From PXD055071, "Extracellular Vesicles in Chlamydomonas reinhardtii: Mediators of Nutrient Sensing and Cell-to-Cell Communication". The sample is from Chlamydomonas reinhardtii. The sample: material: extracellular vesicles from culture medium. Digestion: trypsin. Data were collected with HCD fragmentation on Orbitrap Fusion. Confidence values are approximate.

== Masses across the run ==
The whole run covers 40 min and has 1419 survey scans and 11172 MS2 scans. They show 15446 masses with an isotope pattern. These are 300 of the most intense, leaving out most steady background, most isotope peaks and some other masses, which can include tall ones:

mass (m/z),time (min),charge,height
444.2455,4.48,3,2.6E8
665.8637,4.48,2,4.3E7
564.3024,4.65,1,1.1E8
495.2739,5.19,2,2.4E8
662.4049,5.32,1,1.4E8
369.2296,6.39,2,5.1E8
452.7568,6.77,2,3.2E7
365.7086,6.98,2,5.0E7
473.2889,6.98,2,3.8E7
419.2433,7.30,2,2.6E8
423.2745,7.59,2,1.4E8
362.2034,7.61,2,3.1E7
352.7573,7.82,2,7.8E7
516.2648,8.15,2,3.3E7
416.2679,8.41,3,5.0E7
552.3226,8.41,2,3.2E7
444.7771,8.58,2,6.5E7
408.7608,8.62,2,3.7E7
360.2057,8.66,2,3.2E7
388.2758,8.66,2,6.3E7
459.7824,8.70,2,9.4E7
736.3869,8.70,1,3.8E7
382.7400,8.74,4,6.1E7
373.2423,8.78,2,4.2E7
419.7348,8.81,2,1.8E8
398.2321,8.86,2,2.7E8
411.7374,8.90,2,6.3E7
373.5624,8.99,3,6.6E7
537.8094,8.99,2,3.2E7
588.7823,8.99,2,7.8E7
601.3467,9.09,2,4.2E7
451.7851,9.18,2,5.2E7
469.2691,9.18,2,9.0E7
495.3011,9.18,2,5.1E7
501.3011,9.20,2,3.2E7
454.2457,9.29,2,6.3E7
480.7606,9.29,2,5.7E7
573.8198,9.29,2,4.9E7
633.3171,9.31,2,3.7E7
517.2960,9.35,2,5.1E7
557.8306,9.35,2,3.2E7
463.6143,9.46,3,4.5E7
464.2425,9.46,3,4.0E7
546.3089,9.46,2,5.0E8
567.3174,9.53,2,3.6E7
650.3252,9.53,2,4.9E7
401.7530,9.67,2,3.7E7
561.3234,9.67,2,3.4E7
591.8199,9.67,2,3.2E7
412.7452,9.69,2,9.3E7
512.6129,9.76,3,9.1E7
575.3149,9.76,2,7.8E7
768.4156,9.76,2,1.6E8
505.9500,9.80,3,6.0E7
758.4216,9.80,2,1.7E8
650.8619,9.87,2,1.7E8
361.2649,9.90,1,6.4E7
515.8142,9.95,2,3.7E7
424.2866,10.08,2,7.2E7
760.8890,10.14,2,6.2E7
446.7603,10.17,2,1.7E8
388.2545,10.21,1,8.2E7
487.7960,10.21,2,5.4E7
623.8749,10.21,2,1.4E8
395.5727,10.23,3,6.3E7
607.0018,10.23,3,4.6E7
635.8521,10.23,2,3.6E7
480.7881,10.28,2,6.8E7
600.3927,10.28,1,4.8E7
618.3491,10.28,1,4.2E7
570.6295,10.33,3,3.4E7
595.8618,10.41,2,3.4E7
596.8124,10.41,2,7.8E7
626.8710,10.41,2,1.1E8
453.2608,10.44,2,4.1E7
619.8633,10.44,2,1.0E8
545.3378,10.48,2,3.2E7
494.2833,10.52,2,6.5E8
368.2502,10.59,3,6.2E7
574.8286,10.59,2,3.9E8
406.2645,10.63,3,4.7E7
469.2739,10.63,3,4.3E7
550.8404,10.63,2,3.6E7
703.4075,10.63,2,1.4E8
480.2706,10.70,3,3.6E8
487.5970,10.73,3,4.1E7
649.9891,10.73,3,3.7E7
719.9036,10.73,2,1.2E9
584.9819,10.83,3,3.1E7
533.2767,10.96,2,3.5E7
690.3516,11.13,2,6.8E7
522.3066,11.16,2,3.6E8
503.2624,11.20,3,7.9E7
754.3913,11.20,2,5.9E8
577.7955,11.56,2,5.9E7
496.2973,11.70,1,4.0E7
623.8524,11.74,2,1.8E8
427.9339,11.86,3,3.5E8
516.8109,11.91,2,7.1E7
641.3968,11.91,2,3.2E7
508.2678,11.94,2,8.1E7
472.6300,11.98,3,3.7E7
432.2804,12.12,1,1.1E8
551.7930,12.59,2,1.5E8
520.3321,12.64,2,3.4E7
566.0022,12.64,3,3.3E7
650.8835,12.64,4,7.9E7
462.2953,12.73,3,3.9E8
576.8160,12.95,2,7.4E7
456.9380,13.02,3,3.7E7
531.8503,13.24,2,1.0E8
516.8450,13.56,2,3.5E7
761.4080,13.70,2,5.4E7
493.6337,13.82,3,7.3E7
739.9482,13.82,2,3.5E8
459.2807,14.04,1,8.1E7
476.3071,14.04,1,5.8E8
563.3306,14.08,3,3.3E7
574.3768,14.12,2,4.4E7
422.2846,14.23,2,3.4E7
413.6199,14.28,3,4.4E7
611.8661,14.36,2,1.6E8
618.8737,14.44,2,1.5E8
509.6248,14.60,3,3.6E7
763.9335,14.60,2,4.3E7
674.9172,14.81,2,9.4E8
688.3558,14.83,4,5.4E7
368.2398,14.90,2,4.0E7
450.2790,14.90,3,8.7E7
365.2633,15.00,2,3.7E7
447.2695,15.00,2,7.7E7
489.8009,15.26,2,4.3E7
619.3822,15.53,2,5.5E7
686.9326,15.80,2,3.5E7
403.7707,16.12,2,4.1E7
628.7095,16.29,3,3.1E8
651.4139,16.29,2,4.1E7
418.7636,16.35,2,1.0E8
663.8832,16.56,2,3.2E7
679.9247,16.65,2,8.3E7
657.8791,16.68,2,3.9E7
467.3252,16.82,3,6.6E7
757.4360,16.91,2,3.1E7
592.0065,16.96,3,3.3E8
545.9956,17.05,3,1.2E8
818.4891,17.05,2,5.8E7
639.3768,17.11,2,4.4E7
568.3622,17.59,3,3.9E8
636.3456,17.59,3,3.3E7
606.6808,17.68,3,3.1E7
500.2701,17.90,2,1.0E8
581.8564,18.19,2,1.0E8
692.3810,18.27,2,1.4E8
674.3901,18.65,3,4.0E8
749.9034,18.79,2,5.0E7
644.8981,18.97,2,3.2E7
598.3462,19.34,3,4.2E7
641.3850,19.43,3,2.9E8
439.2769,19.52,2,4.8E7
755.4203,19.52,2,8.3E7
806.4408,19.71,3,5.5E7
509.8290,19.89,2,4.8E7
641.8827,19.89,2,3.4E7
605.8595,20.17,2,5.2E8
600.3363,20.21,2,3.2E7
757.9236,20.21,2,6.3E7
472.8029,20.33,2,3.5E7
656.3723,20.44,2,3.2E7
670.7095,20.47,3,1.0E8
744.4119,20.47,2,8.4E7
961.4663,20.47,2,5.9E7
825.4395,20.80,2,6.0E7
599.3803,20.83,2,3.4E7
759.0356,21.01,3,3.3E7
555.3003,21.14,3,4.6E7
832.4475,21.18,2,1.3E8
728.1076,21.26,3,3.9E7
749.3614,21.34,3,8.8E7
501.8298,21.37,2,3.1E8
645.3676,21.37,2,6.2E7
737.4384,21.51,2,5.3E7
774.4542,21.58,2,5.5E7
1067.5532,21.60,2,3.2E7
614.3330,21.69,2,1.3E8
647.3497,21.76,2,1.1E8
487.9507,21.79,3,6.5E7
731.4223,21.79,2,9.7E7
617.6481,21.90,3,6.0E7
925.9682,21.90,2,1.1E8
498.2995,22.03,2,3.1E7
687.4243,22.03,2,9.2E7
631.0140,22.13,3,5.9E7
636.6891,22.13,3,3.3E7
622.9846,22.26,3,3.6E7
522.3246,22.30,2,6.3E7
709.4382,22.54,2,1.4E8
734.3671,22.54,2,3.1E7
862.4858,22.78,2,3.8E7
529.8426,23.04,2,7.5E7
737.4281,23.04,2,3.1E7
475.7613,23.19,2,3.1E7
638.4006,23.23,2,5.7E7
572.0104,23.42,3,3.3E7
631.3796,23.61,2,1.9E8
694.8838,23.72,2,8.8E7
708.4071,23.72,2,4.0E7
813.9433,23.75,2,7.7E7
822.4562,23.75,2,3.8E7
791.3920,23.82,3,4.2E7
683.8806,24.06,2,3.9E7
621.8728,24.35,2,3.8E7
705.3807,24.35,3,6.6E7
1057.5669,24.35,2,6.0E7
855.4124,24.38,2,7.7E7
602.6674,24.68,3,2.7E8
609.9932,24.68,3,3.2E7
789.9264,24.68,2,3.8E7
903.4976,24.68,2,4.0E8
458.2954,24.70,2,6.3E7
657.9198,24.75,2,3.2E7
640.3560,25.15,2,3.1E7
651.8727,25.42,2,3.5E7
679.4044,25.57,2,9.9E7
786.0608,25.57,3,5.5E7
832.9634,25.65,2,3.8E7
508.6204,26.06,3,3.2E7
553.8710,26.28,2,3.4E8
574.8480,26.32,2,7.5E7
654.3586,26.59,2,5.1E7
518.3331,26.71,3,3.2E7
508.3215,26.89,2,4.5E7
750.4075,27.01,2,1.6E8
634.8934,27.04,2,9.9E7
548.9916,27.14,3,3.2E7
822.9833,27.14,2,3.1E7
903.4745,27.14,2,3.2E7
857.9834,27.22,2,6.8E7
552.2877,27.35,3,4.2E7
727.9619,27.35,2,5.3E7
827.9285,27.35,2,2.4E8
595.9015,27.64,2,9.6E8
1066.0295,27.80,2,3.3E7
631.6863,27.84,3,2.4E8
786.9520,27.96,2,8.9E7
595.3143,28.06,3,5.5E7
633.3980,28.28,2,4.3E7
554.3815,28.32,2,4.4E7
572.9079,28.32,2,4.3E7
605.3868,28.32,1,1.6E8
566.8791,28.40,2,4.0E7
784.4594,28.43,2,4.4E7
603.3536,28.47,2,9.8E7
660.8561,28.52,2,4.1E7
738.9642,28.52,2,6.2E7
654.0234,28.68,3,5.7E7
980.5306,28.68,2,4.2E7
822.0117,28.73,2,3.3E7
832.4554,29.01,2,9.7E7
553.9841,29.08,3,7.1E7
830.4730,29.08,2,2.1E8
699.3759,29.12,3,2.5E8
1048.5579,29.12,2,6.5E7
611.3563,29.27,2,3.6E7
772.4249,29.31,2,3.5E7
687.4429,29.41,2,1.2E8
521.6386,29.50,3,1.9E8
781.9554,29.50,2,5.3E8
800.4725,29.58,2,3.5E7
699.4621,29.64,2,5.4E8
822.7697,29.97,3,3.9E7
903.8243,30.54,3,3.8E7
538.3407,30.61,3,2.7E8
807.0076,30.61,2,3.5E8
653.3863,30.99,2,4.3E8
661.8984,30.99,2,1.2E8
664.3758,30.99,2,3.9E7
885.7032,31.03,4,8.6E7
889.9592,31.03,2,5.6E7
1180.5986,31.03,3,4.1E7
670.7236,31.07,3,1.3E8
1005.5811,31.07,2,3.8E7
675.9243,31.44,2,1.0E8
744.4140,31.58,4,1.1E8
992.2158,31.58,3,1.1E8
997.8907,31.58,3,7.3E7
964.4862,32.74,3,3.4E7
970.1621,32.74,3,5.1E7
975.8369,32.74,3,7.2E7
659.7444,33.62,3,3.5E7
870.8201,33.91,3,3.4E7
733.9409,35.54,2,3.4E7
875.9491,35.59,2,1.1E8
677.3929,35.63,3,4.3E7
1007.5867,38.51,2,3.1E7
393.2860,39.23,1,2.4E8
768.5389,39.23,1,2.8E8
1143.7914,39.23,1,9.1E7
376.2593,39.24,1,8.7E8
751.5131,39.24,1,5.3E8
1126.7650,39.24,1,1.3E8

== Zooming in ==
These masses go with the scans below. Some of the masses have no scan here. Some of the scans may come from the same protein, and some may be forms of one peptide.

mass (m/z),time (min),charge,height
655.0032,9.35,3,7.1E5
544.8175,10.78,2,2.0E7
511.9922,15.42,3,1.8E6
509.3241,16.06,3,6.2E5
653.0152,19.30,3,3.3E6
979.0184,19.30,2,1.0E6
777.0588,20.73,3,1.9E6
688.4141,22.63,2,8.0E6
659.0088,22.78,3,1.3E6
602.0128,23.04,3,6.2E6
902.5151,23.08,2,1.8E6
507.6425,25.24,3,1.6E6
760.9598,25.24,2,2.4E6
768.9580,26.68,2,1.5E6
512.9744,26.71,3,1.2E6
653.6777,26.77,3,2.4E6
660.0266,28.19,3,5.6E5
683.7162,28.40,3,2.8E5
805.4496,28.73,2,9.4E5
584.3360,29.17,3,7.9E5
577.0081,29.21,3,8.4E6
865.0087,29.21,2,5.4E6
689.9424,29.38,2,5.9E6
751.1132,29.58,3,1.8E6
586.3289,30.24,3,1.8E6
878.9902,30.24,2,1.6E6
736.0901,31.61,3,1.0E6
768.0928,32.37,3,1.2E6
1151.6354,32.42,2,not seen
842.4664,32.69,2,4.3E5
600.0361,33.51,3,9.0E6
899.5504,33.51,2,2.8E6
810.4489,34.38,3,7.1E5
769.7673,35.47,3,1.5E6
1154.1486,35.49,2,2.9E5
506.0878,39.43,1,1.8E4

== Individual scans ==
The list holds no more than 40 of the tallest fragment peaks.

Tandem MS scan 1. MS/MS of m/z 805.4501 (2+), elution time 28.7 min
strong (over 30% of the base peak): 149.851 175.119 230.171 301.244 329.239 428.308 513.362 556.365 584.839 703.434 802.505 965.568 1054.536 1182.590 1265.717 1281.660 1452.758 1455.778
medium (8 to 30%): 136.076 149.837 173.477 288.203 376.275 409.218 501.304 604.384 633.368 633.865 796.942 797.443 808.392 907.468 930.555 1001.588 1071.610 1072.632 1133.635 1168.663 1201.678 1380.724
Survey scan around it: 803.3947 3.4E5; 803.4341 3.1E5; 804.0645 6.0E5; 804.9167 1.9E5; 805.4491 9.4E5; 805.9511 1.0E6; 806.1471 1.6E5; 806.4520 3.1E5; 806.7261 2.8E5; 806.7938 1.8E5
Peak labels:
1281.660	y11
329.239	b1
230.171	intact tag
1182.590	y10
301.244	a1
802.505	b5
703.434	b4
556.365	b3
175.119	y1
428.308	b2
1054.536	y9
907.468	y8
1072.632	b8
797.443	precursor-NH3(2+) 13C
136.076	imm(Y)
1001.588	b7
1201.678	b9
409.218	y3
930.555	b6
796.942	precursor-NH3(2+)
808.392	y7
Proposed peptide: [TMT6plex]-VVQFVQAAEYAR
Estimated confidence: 0.99
Source protein: ATPase ARSA1 (ARSA1, A8JGB0)

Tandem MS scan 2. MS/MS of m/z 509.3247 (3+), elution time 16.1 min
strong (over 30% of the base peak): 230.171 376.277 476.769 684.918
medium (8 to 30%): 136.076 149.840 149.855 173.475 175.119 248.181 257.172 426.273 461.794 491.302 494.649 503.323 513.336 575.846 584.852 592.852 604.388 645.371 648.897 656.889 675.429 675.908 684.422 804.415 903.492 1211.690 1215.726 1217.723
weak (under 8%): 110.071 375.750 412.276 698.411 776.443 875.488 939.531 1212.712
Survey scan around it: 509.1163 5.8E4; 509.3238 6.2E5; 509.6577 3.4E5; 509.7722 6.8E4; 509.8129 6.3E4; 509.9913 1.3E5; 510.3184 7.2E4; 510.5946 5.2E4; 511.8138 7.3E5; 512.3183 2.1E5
Peak labels:
376.277	y1
230.171	intact tag
575.846	b6(2+)
426.273	b3(2+)
491.302	y2
604.388	y3
675.429	y4
136.076	imm(Y)
503.323	precursor-H2O(3+)
461.794	b4(2+)
375.750	b2(2+)
939.531	y6
Proposed peptide: [TMT6plex]-K[TMT6plex]YTALDK[TMT6plex]
Estimated confidence: 0.99
Source protein: COP9 signalosome complex subunit 2 (CHLRE_01g030800v5, A0A2K3E6P1)

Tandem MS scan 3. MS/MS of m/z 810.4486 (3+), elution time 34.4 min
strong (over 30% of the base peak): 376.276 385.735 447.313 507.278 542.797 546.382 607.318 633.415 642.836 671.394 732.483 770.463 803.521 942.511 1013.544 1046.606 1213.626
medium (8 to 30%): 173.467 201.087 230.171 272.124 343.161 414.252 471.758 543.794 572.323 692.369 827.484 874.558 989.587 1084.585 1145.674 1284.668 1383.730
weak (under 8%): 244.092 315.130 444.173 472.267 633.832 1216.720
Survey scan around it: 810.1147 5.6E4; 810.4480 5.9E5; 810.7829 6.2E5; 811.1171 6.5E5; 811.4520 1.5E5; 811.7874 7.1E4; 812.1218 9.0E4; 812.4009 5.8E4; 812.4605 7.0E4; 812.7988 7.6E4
Peak labels:
633.415	y4
447.313	y2
732.483	y5
1046.606	y9
671.394	b5
770.463	b6
1013.544	b9
376.276	y1
942.511	b8
803.521	y6
546.382	y3
1213.626	b11
1284.668	b12
1084.585	b10
272.124	int. VGD
989.587	y8
572.323	b4
874.558	y7
201.087	int. AE
1145.674	y10
230.171	intact tag
343.161	int. VGDA
1383.730	b13
827.484	b7
244.092	int. GDA
315.130	int. GDAA
1216.720	y11
Proposed peptide: [TMT6plex]-GAVDVVGDAAEAVGDAAVSVAK[TMT6plex]
Estimated confidence: 0.99
Source protein: Uncharacterized protein (CHLRE_14g632350v5, A0A2K3CYS9)

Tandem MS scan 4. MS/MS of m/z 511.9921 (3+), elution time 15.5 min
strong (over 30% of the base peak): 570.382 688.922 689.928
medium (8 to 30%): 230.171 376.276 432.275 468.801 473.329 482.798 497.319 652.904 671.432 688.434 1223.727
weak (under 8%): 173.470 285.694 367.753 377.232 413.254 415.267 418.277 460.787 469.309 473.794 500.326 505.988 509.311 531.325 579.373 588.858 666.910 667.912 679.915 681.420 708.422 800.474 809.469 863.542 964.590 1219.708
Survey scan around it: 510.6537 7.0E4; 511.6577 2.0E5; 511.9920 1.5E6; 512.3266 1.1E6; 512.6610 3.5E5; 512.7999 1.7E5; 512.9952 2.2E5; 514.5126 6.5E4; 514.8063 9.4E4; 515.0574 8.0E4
Peak labels:
570.382	y3
482.798	b4(2+)
432.275	b3(2+)
230.171	intact tag
473.329	y2
376.276	y1
671.432	y4
579.373	y6(2+)
505.988	precursor-H2O(3+)
964.590	b4
285.694	y3(2+)
863.542	b3
800.474	y5
367.753	b2(2+)
473.794	b4-H2O(2+)
531.325	b5(2+)
Proposed peptide: [TMT6plex]-FK[TMT6plex]ETPPK[TMT6plex]
Estimated confidence: 0.99
Source protein: Calcium-transporting ATPase (CHLRE_12g505350v5, A0A2K3D2Z5)

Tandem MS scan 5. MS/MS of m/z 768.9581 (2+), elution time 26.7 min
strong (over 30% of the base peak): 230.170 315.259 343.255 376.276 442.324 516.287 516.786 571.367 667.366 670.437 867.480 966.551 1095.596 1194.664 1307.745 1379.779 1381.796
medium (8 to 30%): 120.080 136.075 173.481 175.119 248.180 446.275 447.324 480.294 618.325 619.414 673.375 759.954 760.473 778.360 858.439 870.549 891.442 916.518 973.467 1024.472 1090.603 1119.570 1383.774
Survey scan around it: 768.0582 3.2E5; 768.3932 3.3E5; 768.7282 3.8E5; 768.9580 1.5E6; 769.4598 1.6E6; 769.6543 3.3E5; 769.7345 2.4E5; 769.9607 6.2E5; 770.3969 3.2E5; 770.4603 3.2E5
Peak labels:
230.170	intact tag
571.367	b3
343.255	b1
867.480	y6
1194.664	y9
1095.596	y8
670.437	b4
966.551	y7
667.366	y4
442.324	b2
376.276	y1
315.259	a1
759.954	precursor-H2O(2+)
870.549	b6
1090.603	b8
Proposed peptide: [TMT6plex]-LVEVVTGM[Dioxidation]AK[TMT6plex]
Estimated confidence: 0.85
Source protein: Calcium-transporting ATPase (CHLRE_12g505350v5, A0A2K3D2Z5)

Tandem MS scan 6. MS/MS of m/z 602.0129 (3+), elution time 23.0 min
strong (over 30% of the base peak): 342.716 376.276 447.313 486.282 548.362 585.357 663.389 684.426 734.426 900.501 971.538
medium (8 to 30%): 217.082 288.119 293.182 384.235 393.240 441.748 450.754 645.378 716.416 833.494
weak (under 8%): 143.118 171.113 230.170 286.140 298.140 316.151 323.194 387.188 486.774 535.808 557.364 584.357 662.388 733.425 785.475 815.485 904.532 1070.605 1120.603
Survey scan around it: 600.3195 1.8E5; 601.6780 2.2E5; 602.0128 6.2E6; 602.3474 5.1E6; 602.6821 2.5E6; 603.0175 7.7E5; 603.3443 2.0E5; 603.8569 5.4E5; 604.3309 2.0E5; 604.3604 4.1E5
Peak labels:
585.357	b4
734.426	y5
663.389	y4
971.538	b8
684.426	b5
447.313	y2
548.362	y3
376.276	y1
900.501	b7
716.416	y5-H2O
833.494	y6
288.119	int. TDA
217.082	int. TD
645.378	y4-H2O
785.475	b6
230.170	intact tag
1070.605	b9
557.364	a4
298.140	int. VTD-H2O
815.485	y6-H2O
316.151	int. VTD
171.113	int. AV
323.194	y4-H2O(2+)
1120.603	y9
286.140	int. DAV
143.118	int. AV-CO
387.188	int. VTDA
904.532	y7
Proposed peptide: [TMT6plex]-AANVVTDAVADTAK[TMT6plex]
Estimated confidence: 0.99
Source protein: Uncharacterized protein (CHLRE_14g632350v5, A0A2K3CYS9)

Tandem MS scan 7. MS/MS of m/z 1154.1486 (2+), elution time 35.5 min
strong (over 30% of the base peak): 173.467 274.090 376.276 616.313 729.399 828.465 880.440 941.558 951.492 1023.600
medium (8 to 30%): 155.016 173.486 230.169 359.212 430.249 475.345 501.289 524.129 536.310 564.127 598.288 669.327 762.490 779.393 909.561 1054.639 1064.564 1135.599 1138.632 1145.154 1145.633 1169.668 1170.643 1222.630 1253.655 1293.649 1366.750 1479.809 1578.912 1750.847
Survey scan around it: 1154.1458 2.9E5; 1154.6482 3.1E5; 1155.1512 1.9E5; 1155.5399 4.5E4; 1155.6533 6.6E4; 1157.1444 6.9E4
Peak labels:
616.313	b4
828.465	b6
729.399	b5
376.276	y1
941.558	b7
1023.600	y7
230.169	intact tag
1366.750	y10
1145.633	precursor-NH3(2+)
1138.632	y8
475.345	y2
1479.809	y11
1054.639	b8
1253.655	y9
430.249	b2
762.490	y5
359.212	b1
1578.912	y12
1169.668	b9
501.289	b3
1145.154	precursor-H2O(2+)
909.561	y6
Proposed peptide: [TMT6plex]-EAADIVILDDNFSSIVK[TMT6plex]
Estimated confidence: 0.99
Source protein: Calcium-transporting ATPase (CHLRE_12g505350v5, A0A2K3D2Z5)

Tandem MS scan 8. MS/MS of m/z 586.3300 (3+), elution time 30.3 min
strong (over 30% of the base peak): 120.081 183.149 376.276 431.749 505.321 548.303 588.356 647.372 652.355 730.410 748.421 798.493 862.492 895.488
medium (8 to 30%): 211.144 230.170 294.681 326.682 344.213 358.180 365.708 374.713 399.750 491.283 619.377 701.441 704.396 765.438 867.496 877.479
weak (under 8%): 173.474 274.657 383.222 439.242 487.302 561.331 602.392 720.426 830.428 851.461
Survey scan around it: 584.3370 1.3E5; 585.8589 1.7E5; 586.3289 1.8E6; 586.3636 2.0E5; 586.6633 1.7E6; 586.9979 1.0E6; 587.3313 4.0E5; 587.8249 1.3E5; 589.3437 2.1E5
Peak labels:
748.421	b5
652.355	y3
588.356	y3-CH4SO
730.410	b5-H2O
895.488	b6
120.081	imm(F)
647.372	b4
505.321	y2
798.493	y5-CH4SO
431.749	y5(2+)
548.303	b3
862.492	y5
183.149	int. PI-CO
376.276	y1
877.479	b6-H2O
867.496	a6
765.438	y4
701.441	y4-CH4SO
399.750	y5-CH4SO(2+)
211.144	int. PI
619.377	a4
230.170	intact tag
491.283	b2
344.213	b1
374.713	y4-NH3(2+)
358.180	int. PIM[Oxidation]
326.682	y3(2+)
294.681	y3-CH4SO(2+)
720.426	a5
383.222	y4(2+)
Proposed peptide: [TMT6plex]-NFGVTFPIM[Oxidation]EK[TMT6plex]
Estimated confidence: 0.99
Source protein: Glutathione peroxidase-like peroxiredoxin GPX5 (GPX5, O22448)

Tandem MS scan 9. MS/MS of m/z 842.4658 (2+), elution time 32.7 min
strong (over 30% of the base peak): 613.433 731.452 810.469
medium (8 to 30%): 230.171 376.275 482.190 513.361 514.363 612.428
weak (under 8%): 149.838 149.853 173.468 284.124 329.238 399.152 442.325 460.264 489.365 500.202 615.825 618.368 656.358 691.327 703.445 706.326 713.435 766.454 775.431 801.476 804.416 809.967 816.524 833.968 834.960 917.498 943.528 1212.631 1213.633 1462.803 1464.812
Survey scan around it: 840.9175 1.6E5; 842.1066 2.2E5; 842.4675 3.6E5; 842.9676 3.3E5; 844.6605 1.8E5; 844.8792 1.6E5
Peak labels:
810.469	precursor-CH4SO(2+)
230.171	intact tag
376.275	y1
804.416	b5
917.498	b6
816.524	y5-CH4SO
460.264	b2
833.968	precursor-NH3(2+)
691.327	b4
489.365	y2
Proposed peptide: [TMT6plex]-TEC[Carbamidomethyl]ALLM[Oxidation]MIK[TMT6plex]
Estimated confidence: 0.45
Runners-up: [TMT6plex]-TEC[Carbamidomethyl]ALLMM[Oxidation]IK[TMT6plex] (confidence 0.45)
Source protein: Calcium-transporting ATPase (CHLRE_12g505350v5, A0A2K3D2Z5)

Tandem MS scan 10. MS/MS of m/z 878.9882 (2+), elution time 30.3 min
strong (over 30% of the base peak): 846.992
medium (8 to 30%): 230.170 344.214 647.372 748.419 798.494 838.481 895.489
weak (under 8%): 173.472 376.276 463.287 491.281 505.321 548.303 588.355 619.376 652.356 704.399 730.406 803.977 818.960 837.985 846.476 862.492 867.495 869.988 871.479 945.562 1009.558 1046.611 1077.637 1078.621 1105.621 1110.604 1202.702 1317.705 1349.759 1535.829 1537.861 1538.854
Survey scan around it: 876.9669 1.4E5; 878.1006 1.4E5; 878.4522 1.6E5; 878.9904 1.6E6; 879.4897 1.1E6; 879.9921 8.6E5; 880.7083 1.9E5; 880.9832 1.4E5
The same neutral mass as scan 8, at another charge and at about the same time. Shared peaks include scan 8's b3, b4, b5, b6, y1, y2, y3 and y5.
Peak labels:
846.992	precursor-CH4SO(2+)
798.494	y5-CH4SO
230.170	intact tag
895.489	b6
748.419	b5
647.372	b4
344.214	b1
862.492	y5
376.276	y1
1046.611	y7-CH4SO
945.562	y6-CH4SO
548.303	b3
867.495	a6
491.281	b2
588.355	y3-CH4SO
619.376	a4
463.287	a2
1077.637	a8
1202.702	y9-CH4SO
505.321	y2
1110.604	y7
869.988	precursor-H2O(2+)
730.406	b5-H2O
1105.621	b8
1009.558	y6
1349.759	y10-CH4SO
1317.705	b10-CH4SO
652.356	y3
Proposed peptide: [TMT6plex]-NFGVTFPIM[Oxidation]EK[TMT6plex]
Estimated confidence: 0.99
Source protein: Glutathione peroxidase-like peroxiredoxin GPX5 (GPX5, O22448)

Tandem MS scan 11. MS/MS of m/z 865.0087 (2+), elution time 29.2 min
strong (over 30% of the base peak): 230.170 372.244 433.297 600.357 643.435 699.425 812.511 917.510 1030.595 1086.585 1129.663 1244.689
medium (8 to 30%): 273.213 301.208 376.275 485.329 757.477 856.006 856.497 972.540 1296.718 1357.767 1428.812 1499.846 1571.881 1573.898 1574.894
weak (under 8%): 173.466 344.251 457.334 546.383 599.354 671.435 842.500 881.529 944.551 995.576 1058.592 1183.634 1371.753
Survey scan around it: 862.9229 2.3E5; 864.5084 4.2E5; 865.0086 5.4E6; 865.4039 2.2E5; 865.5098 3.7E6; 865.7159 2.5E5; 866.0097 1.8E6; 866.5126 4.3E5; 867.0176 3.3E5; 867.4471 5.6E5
Peak labels:
600.357	b4
643.435	y4
699.425	b5
812.511	b6
917.510	y6
1086.585	b8
1129.663	y8
230.170	intact tag
372.244	b2
1244.689	y9
433.297	y2
1030.595	y7
485.329	b3
301.208	b1
856.497	precursor-NH3(2+)
757.477	y5
376.275	y1
972.540	b7
1357.767	y10
1428.812	y11
856.006	precursor-H2O(2+)
1296.718	b10
273.213	a1
1058.592	a8
457.334	a3
944.551	a7
344.251	a2
546.383	y3
1183.634	b9
Proposed peptide: [TMT6plex]-AAIDVIC[Carbamidomethyl]NPLGK[TMT6plex]
Estimated confidence: 0.99
Source protein: ADP,ATP carrier protein (CHLRE_08g358526v5, A8JID6)

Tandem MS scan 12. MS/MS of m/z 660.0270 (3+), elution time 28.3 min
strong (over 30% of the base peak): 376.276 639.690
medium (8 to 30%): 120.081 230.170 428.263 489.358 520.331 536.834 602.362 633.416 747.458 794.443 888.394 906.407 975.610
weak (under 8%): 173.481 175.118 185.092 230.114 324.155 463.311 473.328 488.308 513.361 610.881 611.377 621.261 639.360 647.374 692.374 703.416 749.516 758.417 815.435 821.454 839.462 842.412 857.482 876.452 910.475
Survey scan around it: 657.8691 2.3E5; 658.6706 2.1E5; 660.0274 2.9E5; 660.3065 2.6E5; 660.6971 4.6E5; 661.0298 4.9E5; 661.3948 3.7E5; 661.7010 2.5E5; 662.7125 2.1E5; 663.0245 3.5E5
Peak labels:
376.276	y1
536.834	y7(2+)
489.358	y2
906.407	b6
230.170	intact tag
975.610	y6
888.394	b6-H2O
120.081	imm(F)
749.516	y4
842.412	b6-CH4SO
324.155	int. PPE
488.308	y6(2+)
Proposed peptide: [TMT6plex]-DM[Oxidation]EPSTPPEFILK[TMT6plex]
Estimated confidence: 0.90
Source protein: Intraflagellar transport protein 56 (DYF13, A8JA42)

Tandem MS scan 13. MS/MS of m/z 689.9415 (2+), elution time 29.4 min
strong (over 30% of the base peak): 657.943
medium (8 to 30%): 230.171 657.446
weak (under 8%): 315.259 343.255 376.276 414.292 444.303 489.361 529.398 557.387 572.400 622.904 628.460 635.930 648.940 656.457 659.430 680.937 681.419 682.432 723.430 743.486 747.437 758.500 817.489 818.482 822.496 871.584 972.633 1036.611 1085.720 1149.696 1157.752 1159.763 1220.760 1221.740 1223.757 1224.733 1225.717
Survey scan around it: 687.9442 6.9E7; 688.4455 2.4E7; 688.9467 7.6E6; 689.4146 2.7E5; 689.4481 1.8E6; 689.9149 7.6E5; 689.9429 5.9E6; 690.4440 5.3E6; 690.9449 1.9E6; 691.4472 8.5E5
Peak labels:
657.943	precursor-CH4SO(2+)
230.171	intact tag
343.255	b1
656.457	b4
659.430	y4-CH4SO
972.633	y7-CH4SO
557.387	b3
376.276	y1
444.303	b2
315.259	a1
758.500	y5-CH4SO
723.430	y4
871.584	y6-CH4SO
743.486	b5
489.361	y2
572.400	y3-CH4SO
822.496	y5
680.937	precursor-H2O(2+)
628.460	a4
Proposed peptide: [TMT6plex]-LTLVSM[Oxidation]LK[TMT6plex]
Estimated confidence: 0.99
Source protein: Calcium-transporting ATPase (CHLRE_12g505350v5, A0A2K3D2Z5)

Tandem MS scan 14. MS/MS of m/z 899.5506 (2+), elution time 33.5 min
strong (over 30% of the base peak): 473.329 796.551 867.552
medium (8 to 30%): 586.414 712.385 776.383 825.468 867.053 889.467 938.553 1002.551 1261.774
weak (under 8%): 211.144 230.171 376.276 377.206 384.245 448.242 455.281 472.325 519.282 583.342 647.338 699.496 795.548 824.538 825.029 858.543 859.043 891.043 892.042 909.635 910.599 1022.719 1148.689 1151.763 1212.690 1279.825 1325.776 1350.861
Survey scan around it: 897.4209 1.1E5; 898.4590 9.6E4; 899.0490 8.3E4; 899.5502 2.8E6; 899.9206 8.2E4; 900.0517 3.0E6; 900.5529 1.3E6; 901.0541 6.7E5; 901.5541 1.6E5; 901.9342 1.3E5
Peak labels:
867.552	precursor-CH4SO(2+)
473.329	y2
796.551	y5
938.553	b7-CH4SO
1002.551	b7
825.468	b6-CH4SO
889.467	b6
586.414	y3
712.385	b5-CH4SO
1261.774	b10-CH4SO
776.383	b5
230.171	intact tag
909.635	y6
1148.689	b9-CH4SO
376.276	y1
1325.776	b10
1212.690	b9
583.342	b4-CH4SO
1022.719	y7
647.338	b4
455.281	b3-CH4SO
519.282	b3
377.206	b1
448.242	b2
1151.763	y8
211.144	int. LP
384.245	b2-CH4SO
1279.825	y9
699.496	y4
1350.861	y10
891.043	precursor-NH3(2+)
Proposed peptide: [TMT6plex]-M[Oxidation]AAQELLPLLPK[TMT6plex]
Estimated confidence: 0.99
Source protein: Calcium-transporting ATPase (CHLRE_12g505350v5, A0A2K3D2Z5)

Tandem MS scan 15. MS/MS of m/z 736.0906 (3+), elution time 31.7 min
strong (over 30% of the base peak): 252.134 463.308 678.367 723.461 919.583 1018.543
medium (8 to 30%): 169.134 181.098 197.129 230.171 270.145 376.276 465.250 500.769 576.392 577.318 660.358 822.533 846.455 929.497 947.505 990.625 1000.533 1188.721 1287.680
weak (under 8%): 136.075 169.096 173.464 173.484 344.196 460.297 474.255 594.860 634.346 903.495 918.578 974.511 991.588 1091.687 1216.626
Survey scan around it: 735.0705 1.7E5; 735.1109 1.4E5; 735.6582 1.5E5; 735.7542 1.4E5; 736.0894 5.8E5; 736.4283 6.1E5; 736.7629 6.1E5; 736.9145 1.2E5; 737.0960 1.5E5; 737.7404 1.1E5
Peak labels:
919.583	y6
678.367	b4
1018.543	b8
723.461	y4
252.134	int. TPA-H2O
463.308	y2
376.276	y1
947.505	b7
576.392	y3
1188.721	y9
846.455	b6
1000.533	b8-H2O
577.318	b3
929.497	b7-H2O
660.358	b4-H2O
197.129	int. PV
230.171	intact tag
169.134	int. PV-CO
822.533	y5
270.145	int. TPA
990.625	y7
1287.680	b11
460.297	y6(2+)
344.196	int. PVF
594.860	y9(2+)
169.096	int. PA
Proposed peptide: [TMT6plex]-EAFTPATAPTAPVFLSK[TMT6plex]
Estimated confidence: 0.99
Source protein: S-acyltransferase (CHLRE_10g446700v5, A0A2K3DAW4)

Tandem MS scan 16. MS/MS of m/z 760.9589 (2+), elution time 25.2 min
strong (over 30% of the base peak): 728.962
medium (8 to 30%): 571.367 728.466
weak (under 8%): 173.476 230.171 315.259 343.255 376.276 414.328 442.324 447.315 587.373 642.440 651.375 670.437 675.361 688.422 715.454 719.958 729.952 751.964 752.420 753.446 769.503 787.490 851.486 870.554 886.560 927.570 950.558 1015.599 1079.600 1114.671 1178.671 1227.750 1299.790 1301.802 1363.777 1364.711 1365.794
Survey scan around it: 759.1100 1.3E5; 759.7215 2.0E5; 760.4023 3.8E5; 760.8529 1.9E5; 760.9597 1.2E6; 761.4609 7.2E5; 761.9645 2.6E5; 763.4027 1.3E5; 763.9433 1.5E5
Against scan 5, the neutral mass is about 16.00 Da lighter. The peaks in common include scan 5's b1, b2, b3, b4, b6 and y1. Moved by the same mass: that scan's y4 to 651.375, y6 to 851.486, y7 to 950.558, y8 to 1079.600, y9 to 1178.671.
Peak labels:
728.962	precursor-CH4SO(2+)
571.367	b3
230.171	intact tag
670.437	b4
343.255	b1
769.503	b5
688.422	y5-CH4SO
787.490	y6-CH4SO
442.324	b2
1114.671	y9-CH4SO
1015.599	y8-CH4SO
752.420	y5
886.560	y7-CH4SO
587.373	y4-CH4SO
376.276	y1
642.440	a4
870.554	b6
315.259	a1
851.486	y6
1079.600	y8
447.315	y2
1178.671	y9
651.375	y4
414.328	a2
950.558	y7
751.964	precursor-H2O(2+)
927.570	b7
Proposed peptide: [TMT6plex]-LVEVVTGM[Oxidation]AK[TMT6plex]
Estimated confidence: 0.99
Source protein: Calcium-transporting ATPase (CHLRE_12g505350v5, A0A2K3D2Z5)

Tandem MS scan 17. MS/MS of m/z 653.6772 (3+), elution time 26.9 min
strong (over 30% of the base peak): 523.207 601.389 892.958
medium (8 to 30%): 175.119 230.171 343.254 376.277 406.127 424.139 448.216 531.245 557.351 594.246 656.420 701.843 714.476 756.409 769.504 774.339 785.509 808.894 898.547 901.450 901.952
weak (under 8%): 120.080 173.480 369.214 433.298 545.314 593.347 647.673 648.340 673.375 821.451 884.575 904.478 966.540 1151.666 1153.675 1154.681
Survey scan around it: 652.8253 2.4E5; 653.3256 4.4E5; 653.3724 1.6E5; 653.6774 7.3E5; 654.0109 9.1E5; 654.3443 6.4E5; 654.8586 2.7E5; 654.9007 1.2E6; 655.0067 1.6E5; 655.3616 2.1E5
Peak labels:
892.958	b14(2+)
531.245	y9(2+)
756.409	b11(2+)
175.119	y1
774.339	y7
557.351	b3
448.216	y4
701.843	y12(2+)
898.547	b6
230.171	intact tag
656.420	b4
769.504	b5
343.254	b1
808.894	y14(2+)
593.347	b8(2+)
647.673	precursor-H2O(3+)
Proposed peptide: [TMT6plex]-IVDVLEMRPNDASDR
Estimated confidence: 0.99
Source protein: Carbonic anhydrase 2 (CAH2, P24258)

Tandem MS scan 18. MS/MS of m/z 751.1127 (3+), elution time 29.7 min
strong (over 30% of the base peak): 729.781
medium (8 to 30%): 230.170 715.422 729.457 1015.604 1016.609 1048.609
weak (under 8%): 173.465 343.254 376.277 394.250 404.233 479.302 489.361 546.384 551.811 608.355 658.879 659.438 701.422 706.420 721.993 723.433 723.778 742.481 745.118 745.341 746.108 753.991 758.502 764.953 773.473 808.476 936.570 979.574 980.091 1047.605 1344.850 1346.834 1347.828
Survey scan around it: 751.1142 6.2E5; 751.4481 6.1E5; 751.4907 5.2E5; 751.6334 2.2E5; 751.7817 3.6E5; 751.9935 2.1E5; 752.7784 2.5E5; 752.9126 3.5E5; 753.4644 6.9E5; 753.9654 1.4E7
Relative to scan 13, this peptide measures about 872.45 Da heavier. Shared peaks include that scan's y1, y2 and y4.
Peak labels:
729.781	precursor-CH4SO(3+)
230.170	intact tag
715.422	b9(2+)
376.277	y1
721.993	y9-CH4SO(2+)
764.953	b10(2+)
658.879	b8(2+)
608.355	b7(2+)
758.502	y5-CH4SO
745.118	precursor-H2O(3+)
706.420	b9-H2O(2+)
723.433	y4
753.991	y9(2+)
808.476	b11(2+)
489.361	y2
551.811	b6(2+)
404.233	b2
Proposed peptide: [TMT6plex]-SSPEDK[TMT6plex]LTLVSM[Oxidation]LK[TMT6plex]
Estimated confidence: 0.99
Source protein: Calcium-transporting ATPase (CHLRE_12g505350v5, A0A2K3D2Z5)

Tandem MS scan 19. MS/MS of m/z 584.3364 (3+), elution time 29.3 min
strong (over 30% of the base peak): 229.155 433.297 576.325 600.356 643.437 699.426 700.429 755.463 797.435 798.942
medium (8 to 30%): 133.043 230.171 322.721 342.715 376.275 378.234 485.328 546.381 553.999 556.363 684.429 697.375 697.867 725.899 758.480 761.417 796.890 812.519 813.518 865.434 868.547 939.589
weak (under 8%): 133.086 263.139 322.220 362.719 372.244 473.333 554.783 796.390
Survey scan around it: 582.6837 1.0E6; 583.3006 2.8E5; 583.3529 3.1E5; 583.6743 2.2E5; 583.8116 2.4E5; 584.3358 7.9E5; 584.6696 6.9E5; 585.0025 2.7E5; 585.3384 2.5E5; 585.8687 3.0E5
Peak labels: none made
Proposed peptide: no reliable match

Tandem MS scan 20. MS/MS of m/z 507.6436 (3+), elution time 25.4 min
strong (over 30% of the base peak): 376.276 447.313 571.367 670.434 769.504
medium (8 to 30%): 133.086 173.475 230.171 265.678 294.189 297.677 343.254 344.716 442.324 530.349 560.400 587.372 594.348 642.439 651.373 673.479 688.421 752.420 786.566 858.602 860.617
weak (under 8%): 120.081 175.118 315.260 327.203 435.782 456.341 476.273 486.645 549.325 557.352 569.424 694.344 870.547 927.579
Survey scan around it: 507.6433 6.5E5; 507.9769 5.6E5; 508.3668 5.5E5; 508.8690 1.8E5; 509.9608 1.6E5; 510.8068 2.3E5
Same neutral mass as scan 16, at another charge and at about the same time. The peaks in common include that scan's b4, b5, b6, b7, y1, y2, y4 and y5.
Peak labels:
670.434	b4
571.367	b3
447.313	y2
376.276	y1
769.504	b5
688.421	y5-CH4SO
651.373	y4
587.372	y4-CH4SO
230.171	intact tag
752.420	y5
343.254	b1
265.678	y3-CH4SO(2+)
442.324	b2
530.349	y3-CH4SO
297.677	y3(2+)
594.348	y3
642.439	a4
870.547	b6
927.579	b7
315.260	a1
Proposed peptide: [TMT6plex]-LVEVVTGM[Oxidation]AK[TMT6plex]
Estimated confidence: 0.99
Source protein: Calcium-transporting ATPase (CHLRE_12g505350v5, A0A2K3D2Z5)

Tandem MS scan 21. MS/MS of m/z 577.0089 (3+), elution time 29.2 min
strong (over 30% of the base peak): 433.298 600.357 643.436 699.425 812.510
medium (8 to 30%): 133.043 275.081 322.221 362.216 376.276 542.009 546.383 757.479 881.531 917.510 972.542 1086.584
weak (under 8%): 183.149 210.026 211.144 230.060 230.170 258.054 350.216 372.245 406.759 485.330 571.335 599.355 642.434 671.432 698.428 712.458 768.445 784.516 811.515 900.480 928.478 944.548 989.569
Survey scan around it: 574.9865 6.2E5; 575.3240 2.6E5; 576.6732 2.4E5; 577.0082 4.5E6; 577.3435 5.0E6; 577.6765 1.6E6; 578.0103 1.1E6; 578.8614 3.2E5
The same neutral mass as scan 11, at another charge and at about the same time. Recurring here: that scan's b7, b8, y1, y2, y3, y4, y5 and y6.
Peak labels:
699.425	b5
643.436	y4
600.357	b4
433.298	y2
812.510	b6
546.383	y3
322.221	y4(2+)
757.479	y5
133.043	imm(C(cam))
1086.584	b8
275.081	int. C[Carbamidomethyl]N
972.542	b7
917.510	y6
376.276	y1
485.330	b3
183.149	int. PL-CO
230.170	intact tag
372.245	b2
671.432	a5
211.144	int. PL
784.516	a6
900.480	y6-NH3
944.548	a7
571.335	precursor-NH3(3+)
Proposed peptide: [TMT6plex]-AAIDVIC[Carbamidomethyl]NPLGK[TMT6plex]
Estimated confidence: 0.99
Source protein: ADP,ATP carrier protein (CHLRE_08g358526v5, A8JID6)

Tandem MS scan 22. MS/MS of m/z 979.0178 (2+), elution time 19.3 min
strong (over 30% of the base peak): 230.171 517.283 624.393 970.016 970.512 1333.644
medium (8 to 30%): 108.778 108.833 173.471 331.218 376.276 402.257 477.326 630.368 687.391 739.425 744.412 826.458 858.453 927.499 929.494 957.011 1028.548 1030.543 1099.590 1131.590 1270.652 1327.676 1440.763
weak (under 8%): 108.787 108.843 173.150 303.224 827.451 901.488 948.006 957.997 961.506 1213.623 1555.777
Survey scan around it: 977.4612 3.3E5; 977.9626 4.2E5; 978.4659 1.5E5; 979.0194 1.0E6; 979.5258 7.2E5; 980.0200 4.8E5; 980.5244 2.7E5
Peak labels:
517.283	b3
624.393	y3
970.512	precursor-NH3(2+)
230.171	intact tag
970.016	precursor-H2O(2+)
1333.644	b12
1440.763	y12
376.276	y1
1327.676	y11
630.368	b4
858.453	b7
331.218	b1
1028.548	y7
927.499	y6
477.326	y2
929.494	b8
826.458	y5
687.391	b5
402.257	b2
1030.543	b9
1099.590	y8
1270.652	y10
744.412	b6
739.425	y4
1131.590	b10
303.224	a1
1213.623	y9
1555.777	y13
Proposed peptide: [TMT6plex]-TADLGGNATTSDFTK[TMT6plex]
Estimated confidence: 0.99
Source protein: Isopropylmalate dehydrogenase-like domain-containing protein (CHLRE_02g143250v5, A0A2K3E3Z0)

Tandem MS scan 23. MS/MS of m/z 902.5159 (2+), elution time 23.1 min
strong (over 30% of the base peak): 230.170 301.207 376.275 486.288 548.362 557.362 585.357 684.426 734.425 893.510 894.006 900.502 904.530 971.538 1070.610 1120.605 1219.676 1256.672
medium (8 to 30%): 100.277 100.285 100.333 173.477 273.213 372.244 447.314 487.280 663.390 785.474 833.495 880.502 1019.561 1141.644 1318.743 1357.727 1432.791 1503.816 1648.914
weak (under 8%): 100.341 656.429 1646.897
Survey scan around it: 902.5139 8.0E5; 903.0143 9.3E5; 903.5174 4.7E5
The same neutral mass as scan 6, in a different charge state and at about the same time. The peaks in common include scan 6's y1, y2, y3, y4, y5, y6, y7 and y9.
Peak labels:
548.362	y3
900.502	b7
585.357	b4
904.530	y7
1120.605	y9
684.426	b5
486.288	b3
1219.676	y10
1256.672	b11
894.006	precursor-NH3(2+)
230.170	intact tag
734.425	y5
893.510	precursor-H2O(2+)
971.538	b8
376.275	y1
1070.610	b9
301.207	b1
557.362	a4
372.244	b2
833.495	y6
663.390	y4
1019.561	y8
785.474	b6
447.314	y2
1141.644	b10
1432.791	y12
273.213	a1
1318.743	y11
1503.816	y13
1357.727	b12
656.429	a5
Proposed peptide: [TMT6plex]-AANVVTDAVADTAK[TMT6plex]
Estimated confidence: 0.99
Source protein: Uncharacterized protein (CHLRE_14g632350v5, A0A2K3CYS9)

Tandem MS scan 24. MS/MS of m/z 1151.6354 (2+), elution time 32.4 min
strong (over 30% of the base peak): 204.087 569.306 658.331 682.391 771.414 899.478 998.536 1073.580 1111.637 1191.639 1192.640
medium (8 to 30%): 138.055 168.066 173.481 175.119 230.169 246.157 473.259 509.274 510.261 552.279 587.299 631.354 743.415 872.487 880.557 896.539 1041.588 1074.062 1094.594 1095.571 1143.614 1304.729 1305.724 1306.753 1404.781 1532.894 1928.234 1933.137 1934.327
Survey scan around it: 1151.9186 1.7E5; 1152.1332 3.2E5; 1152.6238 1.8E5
Peak labels:
1192.640	y11 13C
1111.637	b9
1191.639	y11
682.391	y6
998.536	b8
899.478	b7
569.306	y5
771.414	b6
658.331	b5
1305.724	b11
587.299	b4
1304.729	y12
246.157	y2
1094.594	y10
230.169	intact tag
175.119	y1
552.279	y5-NH3
473.259	b3
Proposed peptide: [TMT6plex]-GGENALQVLPPLSDIPPEAR
Estimated confidence: 0.99
Source protein: Intraflagellar transport protein 56 (DYF13, A8JA42)

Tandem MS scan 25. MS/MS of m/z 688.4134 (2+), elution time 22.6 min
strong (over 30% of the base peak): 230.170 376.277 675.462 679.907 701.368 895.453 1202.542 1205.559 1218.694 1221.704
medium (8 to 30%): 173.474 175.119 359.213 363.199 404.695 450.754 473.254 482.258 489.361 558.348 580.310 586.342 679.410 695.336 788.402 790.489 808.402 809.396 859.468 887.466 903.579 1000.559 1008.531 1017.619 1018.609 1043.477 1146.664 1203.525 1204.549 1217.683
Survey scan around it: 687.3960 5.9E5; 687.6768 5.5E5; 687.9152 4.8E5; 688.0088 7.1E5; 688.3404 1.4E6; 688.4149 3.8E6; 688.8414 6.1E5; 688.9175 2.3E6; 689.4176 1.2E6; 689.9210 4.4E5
Peak labels:
701.368	b4
675.462	y4
230.170	intact tag
376.277	y1
679.907	precursor-NH3(2+)
1000.559	b7
887.466	b6
790.489	y5
1017.619	y7
359.213	b1
679.410	precursor-H2O(2+)
489.361	y2
788.402	b5
473.254	b2
586.342	b3
903.579	y6
558.348	a3
Proposed peptide: [TMT6plex]-ENLDSVLK[TMT6plex]
Estimated confidence: 0.99
Source protein: Isopropylmalate dehydrogenase-like domain-containing protein (CHLRE_02g143250v5, A0A2K3E3Z0)

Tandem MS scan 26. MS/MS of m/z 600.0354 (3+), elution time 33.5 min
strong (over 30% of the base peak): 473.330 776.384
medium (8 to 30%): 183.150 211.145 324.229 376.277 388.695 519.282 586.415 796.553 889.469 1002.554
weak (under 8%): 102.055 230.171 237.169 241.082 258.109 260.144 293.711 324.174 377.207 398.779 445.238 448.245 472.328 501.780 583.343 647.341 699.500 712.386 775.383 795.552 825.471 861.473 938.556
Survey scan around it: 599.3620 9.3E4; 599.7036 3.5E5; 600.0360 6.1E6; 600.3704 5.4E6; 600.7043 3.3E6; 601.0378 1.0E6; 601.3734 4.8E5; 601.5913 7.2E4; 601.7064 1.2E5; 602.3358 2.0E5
Same neutral mass as scan 14, at another charge and at about the same time. Recurring here: scan 14's b5, b6, b7, y1, y2, y3, y4 and y5.
Peak labels:
473.330	y2
776.384	b5
796.553	y5
211.145	int. LP
889.469	b6
586.415	y3
183.150	int. LP-CO
1002.554	b7
519.282	b3
324.229	int. LLP
376.277	y1
647.341	b4
825.471	b6-CH4SO
712.386	b5-CH4SO
398.779	y5(2+)
938.556	b7-CH4SO
237.169	y2(2+)
699.500	y4
230.171	intact tag
448.245	b2
258.109	int. QE
293.711	y3(2+)
102.055	imm(E)
861.473	a6
583.343	b4-CH4SO
377.207	b1
Proposed peptide: [TMT6plex]-M[Oxidation]AAQELLPLLPK[TMT6plex]
Estimated confidence: 0.99
Source protein: Calcium-transporting ATPase (CHLRE_12g505350v5, A0A2K3D2Z5)

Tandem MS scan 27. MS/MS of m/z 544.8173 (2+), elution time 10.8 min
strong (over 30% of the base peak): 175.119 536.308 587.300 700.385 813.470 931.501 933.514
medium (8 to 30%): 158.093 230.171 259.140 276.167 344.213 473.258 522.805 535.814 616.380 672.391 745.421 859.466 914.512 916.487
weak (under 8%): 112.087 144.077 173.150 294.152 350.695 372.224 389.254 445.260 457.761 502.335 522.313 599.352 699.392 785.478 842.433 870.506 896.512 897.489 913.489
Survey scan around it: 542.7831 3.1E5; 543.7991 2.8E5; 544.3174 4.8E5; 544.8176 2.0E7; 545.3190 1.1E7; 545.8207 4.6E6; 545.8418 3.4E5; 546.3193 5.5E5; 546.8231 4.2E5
Peak labels:
700.385	b4
587.300	b3
175.119	y1
813.470	b5
536.308	precursor-NH3(2+)
259.140	y2-NH3
616.380	y5
535.814	precursor-H2O(2+)
914.512	b6
473.258	b2
672.391	a4
230.171	intact tag
745.421	y6
344.213	b1
158.093	y1-NH3
276.167	y2
785.478	a5
445.260	a2
502.335	y4
112.087	imm(R-NH3)
599.352	y5-NH3
372.224	y3-NH3
896.512	b6-H2O
389.254	y3
897.489	b6-NH3
Proposed peptide: [TMT6plex]-NENLITR
Estimated confidence: 0.99
Source protein: Calcium-transporting ATPase (CHLRE_12g505350v5, A0A2K3D2Z5)

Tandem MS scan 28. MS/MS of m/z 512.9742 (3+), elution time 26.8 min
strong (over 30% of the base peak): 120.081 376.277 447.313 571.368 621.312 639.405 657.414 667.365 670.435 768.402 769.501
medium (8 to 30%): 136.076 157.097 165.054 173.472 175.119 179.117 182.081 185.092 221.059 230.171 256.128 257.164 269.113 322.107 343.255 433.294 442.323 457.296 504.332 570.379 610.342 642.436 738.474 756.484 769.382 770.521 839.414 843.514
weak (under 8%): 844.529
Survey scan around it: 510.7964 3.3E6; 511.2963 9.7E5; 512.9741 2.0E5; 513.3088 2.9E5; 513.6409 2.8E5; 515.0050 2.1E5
Same neutral mass as scan 5, at another charge and at about the same time. The peaks in common include that scan's b1, b2, b3, b4, y1 and y4.
Peak labels:
670.435	b4
571.368	b3
667.365	y4
376.277	y1
447.313	y2
769.501	b5
610.342	y3
230.171	intact tag
642.436	a4
442.323	b2
322.107	int. TGM[Dioxidation]
221.059	int. GM[Dioxidation]
343.255	b1
Proposed peptide: [TMT6plex]-LVEVVTGM[Dioxidation]AK[TMT6plex]
Estimated confidence: 0.90
Source protein: Calcium-transporting ATPase (CHLRE_12g505350v5, A0A2K3D2Z5)

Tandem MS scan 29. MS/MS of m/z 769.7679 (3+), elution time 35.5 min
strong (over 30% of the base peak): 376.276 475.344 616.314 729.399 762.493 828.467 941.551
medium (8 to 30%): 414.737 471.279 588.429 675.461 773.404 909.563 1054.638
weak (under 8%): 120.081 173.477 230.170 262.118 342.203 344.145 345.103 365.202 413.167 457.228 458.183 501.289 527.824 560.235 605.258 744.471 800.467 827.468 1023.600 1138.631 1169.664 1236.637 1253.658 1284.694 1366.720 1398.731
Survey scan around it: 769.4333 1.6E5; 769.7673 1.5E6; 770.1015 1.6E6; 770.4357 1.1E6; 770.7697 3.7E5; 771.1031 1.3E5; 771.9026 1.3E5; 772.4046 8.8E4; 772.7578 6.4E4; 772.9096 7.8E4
The same neutral mass as scan 7, at another charge and at about the same time. The peaks in common include scan 7's b9, y1, y2, y5, y6, y7, y8 and y9.
Peak labels:
828.467	b6
475.344	y2
729.399	b5
941.551	b7
762.493	y5
376.276	y1
616.314	b4
675.461	y4
588.429	y3
1054.638	b8
909.563	y6
1253.658	y9
230.170	intact tag
1169.664	b9
1023.600	y7
1284.694	b10
1138.631	y8
120.081	imm(F)
342.203	int. ILD
1236.637	y9-NH3
344.145	int. LDD
345.103	int. DDN
800.467	a6
457.228	int. ILDD
1398.731	b11
262.118	int. NF
501.289	b3
Proposed peptide: [TMT6plex]-EAADIVILDDNFSSIVK[TMT6plex]
Estimated confidence: 0.99
Source protein: Calcium-transporting ATPase (CHLRE_12g505350v5, A0A2K3D2Z5)

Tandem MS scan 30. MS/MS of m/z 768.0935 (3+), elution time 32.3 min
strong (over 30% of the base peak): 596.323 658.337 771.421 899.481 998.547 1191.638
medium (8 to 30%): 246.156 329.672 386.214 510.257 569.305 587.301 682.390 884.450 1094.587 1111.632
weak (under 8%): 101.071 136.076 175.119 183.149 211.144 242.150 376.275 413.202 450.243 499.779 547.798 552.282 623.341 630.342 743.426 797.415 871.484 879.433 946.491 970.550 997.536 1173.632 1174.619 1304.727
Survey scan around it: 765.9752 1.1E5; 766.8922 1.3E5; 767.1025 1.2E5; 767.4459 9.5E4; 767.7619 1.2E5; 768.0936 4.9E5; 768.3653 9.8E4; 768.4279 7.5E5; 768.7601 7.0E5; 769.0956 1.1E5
The same neutral mass as scan 24, in a different charge state and at about the same time. The peaks in common include that scan's b9, y1, y2, y5, y6, y10, y11 and y12.
Peak labels:
1191.638	y11
658.337	b5
899.481	b7
596.323	y11(2+)
998.547	b8
771.421	b6
682.390	y6
1111.632	b9
569.305	y5
1094.587	y10
587.301	b4
884.450	y8
246.156	y2
510.257	int. PPLSD
997.536	y9
242.150	int. LQ
623.341	int. PPLSDI
1304.727	y12
1174.619	y11-NH3
547.798	y10(2+)
743.426	a6
871.484	a7
101.071	imm(Q)
552.282	y5-NH3
1173.632	y11-H2O
183.149	int. LP-CO
630.342	a5
797.415	y7
970.550	a8
413.202	int. PLSD
175.119	y1
211.144	int. LP
Proposed peptide: [TMT6plex]-GGENALQVLPPLSDIPPEAR
Estimated confidence: 0.99
Source protein: Intraflagellar transport protein 56 (DYF13, A8JA42)

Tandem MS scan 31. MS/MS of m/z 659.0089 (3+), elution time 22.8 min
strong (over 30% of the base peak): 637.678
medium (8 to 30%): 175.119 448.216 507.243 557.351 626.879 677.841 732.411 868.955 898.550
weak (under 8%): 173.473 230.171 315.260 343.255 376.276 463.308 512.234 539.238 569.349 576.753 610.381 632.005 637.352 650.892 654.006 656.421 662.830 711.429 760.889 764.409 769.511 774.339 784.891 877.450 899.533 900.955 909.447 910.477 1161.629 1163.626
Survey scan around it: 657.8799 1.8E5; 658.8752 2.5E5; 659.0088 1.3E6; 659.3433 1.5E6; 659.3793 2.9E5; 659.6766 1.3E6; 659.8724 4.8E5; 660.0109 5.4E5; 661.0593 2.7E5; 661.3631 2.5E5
Compared with scan 17, the neutral mass is about 16.00 Da heavier. Recurring here: that scan's b1, b3, b4, b6, y1, y4 and y7. Moved by the same mass, divided by the ion's charge: scan 17's b11(2+) to 764.409, b14(2+) to 900.955, y9(2+) to 539.238.
Peak labels:
637.678	precursor-CH4SO(3+)
175.119	y1
557.351	b3
448.216	y4
507.243	y9-CH4SO(2+)
898.550	b6
774.339	y7
656.421	b4
230.171	intact tag
343.255	b1
764.409	b11(2+)
900.955	b14(2+)
539.238	y9(2+)
315.260	a1
Proposed peptide: [TMT6plex]-IVDVLEM[Oxidation]RPNDASDR
Estimated confidence: 0.99
Source protein: Carbonic anhydrase 2 (CAH2, P24258)

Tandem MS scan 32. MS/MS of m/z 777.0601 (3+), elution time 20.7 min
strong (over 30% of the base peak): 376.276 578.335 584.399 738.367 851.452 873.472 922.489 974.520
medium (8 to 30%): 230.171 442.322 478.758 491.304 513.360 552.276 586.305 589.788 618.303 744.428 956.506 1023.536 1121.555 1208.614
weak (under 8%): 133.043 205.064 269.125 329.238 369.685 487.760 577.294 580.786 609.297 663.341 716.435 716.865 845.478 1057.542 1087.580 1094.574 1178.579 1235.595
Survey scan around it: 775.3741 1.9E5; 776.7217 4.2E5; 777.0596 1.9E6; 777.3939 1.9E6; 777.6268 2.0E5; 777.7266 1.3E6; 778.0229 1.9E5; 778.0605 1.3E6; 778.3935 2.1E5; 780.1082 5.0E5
Peak labels:
738.367	y4
851.452	y5
578.335	y3
873.472	b6
584.399	b4
922.489	y6
376.276	y1
974.520	b7
1023.536	y7
744.428	b5
513.360	b3
230.171	intact tag
491.304	y2
1208.614	y10
956.506	b7-H2O
1121.555	b8
442.322	b2
329.238	b1
1235.595	b10
205.064	int. M[Oxidation]G
1094.574	y8
1178.579	b9
845.478	a6
716.435	a5
369.685	y4(2+)
133.043	imm(C(cam))
Proposed peptide: [TMT6plex]-VLAAC[Carbamidomethyl]ETM[Oxidation]GGATAIC[Carbamidomethyl]SDK[TMT6plex]
Estimated confidence: 0.99
Source protein: Calcium-transporting ATPase (CHLRE_12g505350v5, A0A2K3D2Z5)

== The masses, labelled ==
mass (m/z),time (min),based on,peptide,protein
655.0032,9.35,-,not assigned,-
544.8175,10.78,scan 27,[TMT6plex]-NENLITR,Calcium-transporting ATPase (A0A2K3D2Z5)
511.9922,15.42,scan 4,[TMT6plex]-FK[TMT6plex]ETPPK[TMT6plex],Calcium-transporting ATPase (A0A2K3D2Z5)
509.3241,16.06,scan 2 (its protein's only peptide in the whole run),[TMT6plex]-K[TMT6plex]YTALDK[TMT6plex],COP9 signalosome complex subunit 2 (A0A2K3E6P1) (rests on one peptide)
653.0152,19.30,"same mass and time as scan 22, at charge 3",[TMT6plex]-TADLGGNATTSDFTK[TMT6plex],Isopropylmalate dehydrogenase-like domain-containing protein (A0A2K3E3Z0)
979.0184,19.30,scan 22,[TMT6plex]-TADLGGNATTSDFTK[TMT6plex],Isopropylmalate dehydrogenase-like domain-containing protein (A0A2K3E3Z0)
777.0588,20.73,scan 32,[TMT6plex]-VLAAC[Carbamidomethyl]ETM[Oxidation]GGATAIC[Carbamidomethyl]SDK[TMT6plex],Calcium-transporting ATPase (A0A2K3D2Z5)
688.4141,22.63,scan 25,[TMT6plex]-ENLDSVLK[TMT6plex],Isopropylmalate dehydrogenase-like domain-containing protein (A0A2K3E3Z0)
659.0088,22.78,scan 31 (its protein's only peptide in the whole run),[TMT6plex]-IVDVLEM[Oxidation]RPNDASDR,CAH2 (rests on one peptide)
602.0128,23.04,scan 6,[TMT6plex]-AANVVTDAVADTAK[TMT6plex],Uncharacterized protein (A0A2K3CYS9)
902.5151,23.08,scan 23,[TMT6plex]-AANVVTDAVADTAK[TMT6plex],Uncharacterized protein (A0A2K3CYS9)
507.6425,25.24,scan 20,[TMT6plex]-LVEVVTGM[Oxidation]AK[TMT6plex],Calcium-transporting ATPase (A0A2K3D2Z5)
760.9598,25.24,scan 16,[TMT6plex]-LVEVVTGM[Oxidation]AK[TMT6plex],Calcium-transporting ATPase (A0A2K3D2Z5)
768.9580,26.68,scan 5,[TMT6plex]-LVEVVTGM[Dioxidation]AK[TMT6plex],Calcium-transporting ATPase (A0A2K3D2Z5)
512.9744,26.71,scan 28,[TMT6plex]-LVEVVTGM[Dioxidation]AK[TMT6plex],Calcium-transporting ATPase (A0A2K3D2Z5)
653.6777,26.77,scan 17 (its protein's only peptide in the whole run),[TMT6plex]-IVDVLEMRPNDASDR,CAH2 (rests on one peptide)
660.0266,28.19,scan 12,[TMT6plex]-DM[Oxidation]EPSTPPEFILK[TMT6plex],DYF13
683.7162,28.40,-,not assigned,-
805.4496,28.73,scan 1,[TMT6plex]-VVQFVQAAEYAR,ARSA1
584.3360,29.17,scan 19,not assigned,-
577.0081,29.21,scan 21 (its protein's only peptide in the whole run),[TMT6plex]-AAIDVIC[Carbamidomethyl]NPLGK[TMT6plex],"ADP,ATP carrier protein (A8JID6) (rests on one peptide)"
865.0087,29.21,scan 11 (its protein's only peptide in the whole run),[TMT6plex]-AAIDVIC[Carbamidomethyl]NPLGK[TMT6plex],"ADP,ATP carrier protein (A8JID6) (rests on one peptide)"
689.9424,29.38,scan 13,[TMT6plex]-LTLVSM[Oxidation]LK[TMT6plex],Calcium-transporting ATPase (A0A2K3D2Z5)
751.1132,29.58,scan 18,[TMT6plex]-SSPEDK[TMT6plex]LTLVSM[Oxidation]LK[TMT6plex],Calcium-transporting ATPase (A0A2K3D2Z5)
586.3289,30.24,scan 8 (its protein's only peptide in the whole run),[TMT6plex]-NFGVTFPIM[Oxidation]EK[TMT6plex],GPX5 (rests on one peptide)
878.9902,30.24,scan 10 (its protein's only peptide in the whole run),[TMT6plex]-NFGVTFPIM[Oxidation]EK[TMT6plex],GPX5 (rests on one peptide)
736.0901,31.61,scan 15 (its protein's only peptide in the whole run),[TMT6plex]-EAFTPATAPTAPVFLSK[TMT6plex],S-acyltransferase (A0A2K3DAW4) (rests on one peptide)
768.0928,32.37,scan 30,[TMT6plex]-GGENALQVLPPLSDIPPEAR,DYF13
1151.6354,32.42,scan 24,[TMT6plex]-GGENALQVLPPLSDIPPEAR,DYF13
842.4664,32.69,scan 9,[TMT6plex]-TEC[Carbamidomethyl]ALLM[Oxidation]MIK[TMT6plex] (site uncertain),Calcium-transporting ATPase (A0A2K3D2Z5)
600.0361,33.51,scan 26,[TMT6plex]-M[Oxidation]AAQELLPLLPK[TMT6plex],Calcium-transporting ATPase (A0A2K3D2Z5)
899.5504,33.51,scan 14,[TMT6plex]-M[Oxidation]AAQELLPLLPK[TMT6plex],Calcium-transporting ATPase (A0A2K3D2Z5)
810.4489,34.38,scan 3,[TMT6plex]-GAVDVVGDAAEAVGDAAVSVAK[TMT6plex],Uncharacterized protein (A0A2K3CYS9)
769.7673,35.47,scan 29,[TMT6plex]-EAADIVILDDNFSSIVK[TMT6plex],Calcium-transporting ATPase (A0A2K3D2Z5)
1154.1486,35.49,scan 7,[TMT6plex]-EAADIVILDDNFSSIVK[TMT6plex],Calcium-transporting ATPase (A0A2K3D2Z5)
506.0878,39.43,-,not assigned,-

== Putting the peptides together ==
- Scans 3, 6 and 23: 2 peptides of Uncharacterized protein (CHLRE_14g632350v5, A0A2K3CYS9). These scans cover residues 99-120 and 129-142 of its 394 residues.
- Scans 4, 5, 7, 9, 13, 14, 16, 18, 20, 26, 27, 28, 29 and 32: 9 peptides of Calcium-transporting ATPase (CHLRE_12g505350v5, A0A2K3D2Z5). These scans cover residues 79-85, 363-380, 444-453, 528-537, 638-649, 656-669, 707-723 and 803-809 of its 1127 residues.
- Scans 12, 24 and 30: 2 peptides of Intraflagellar transport protein 56 (DYF13, A8JA42). These scans cover residues 269-288 and 310-322 of its 555 residues.
- Scans 22 and 25: 2 peptides of Isopropylmalate dehydrogenase-like domain-containing protein (CHLRE_02g143250v5, A0A2K3E3Z0). These scans cover residues 61-68 and 320-334 of its 341 residues.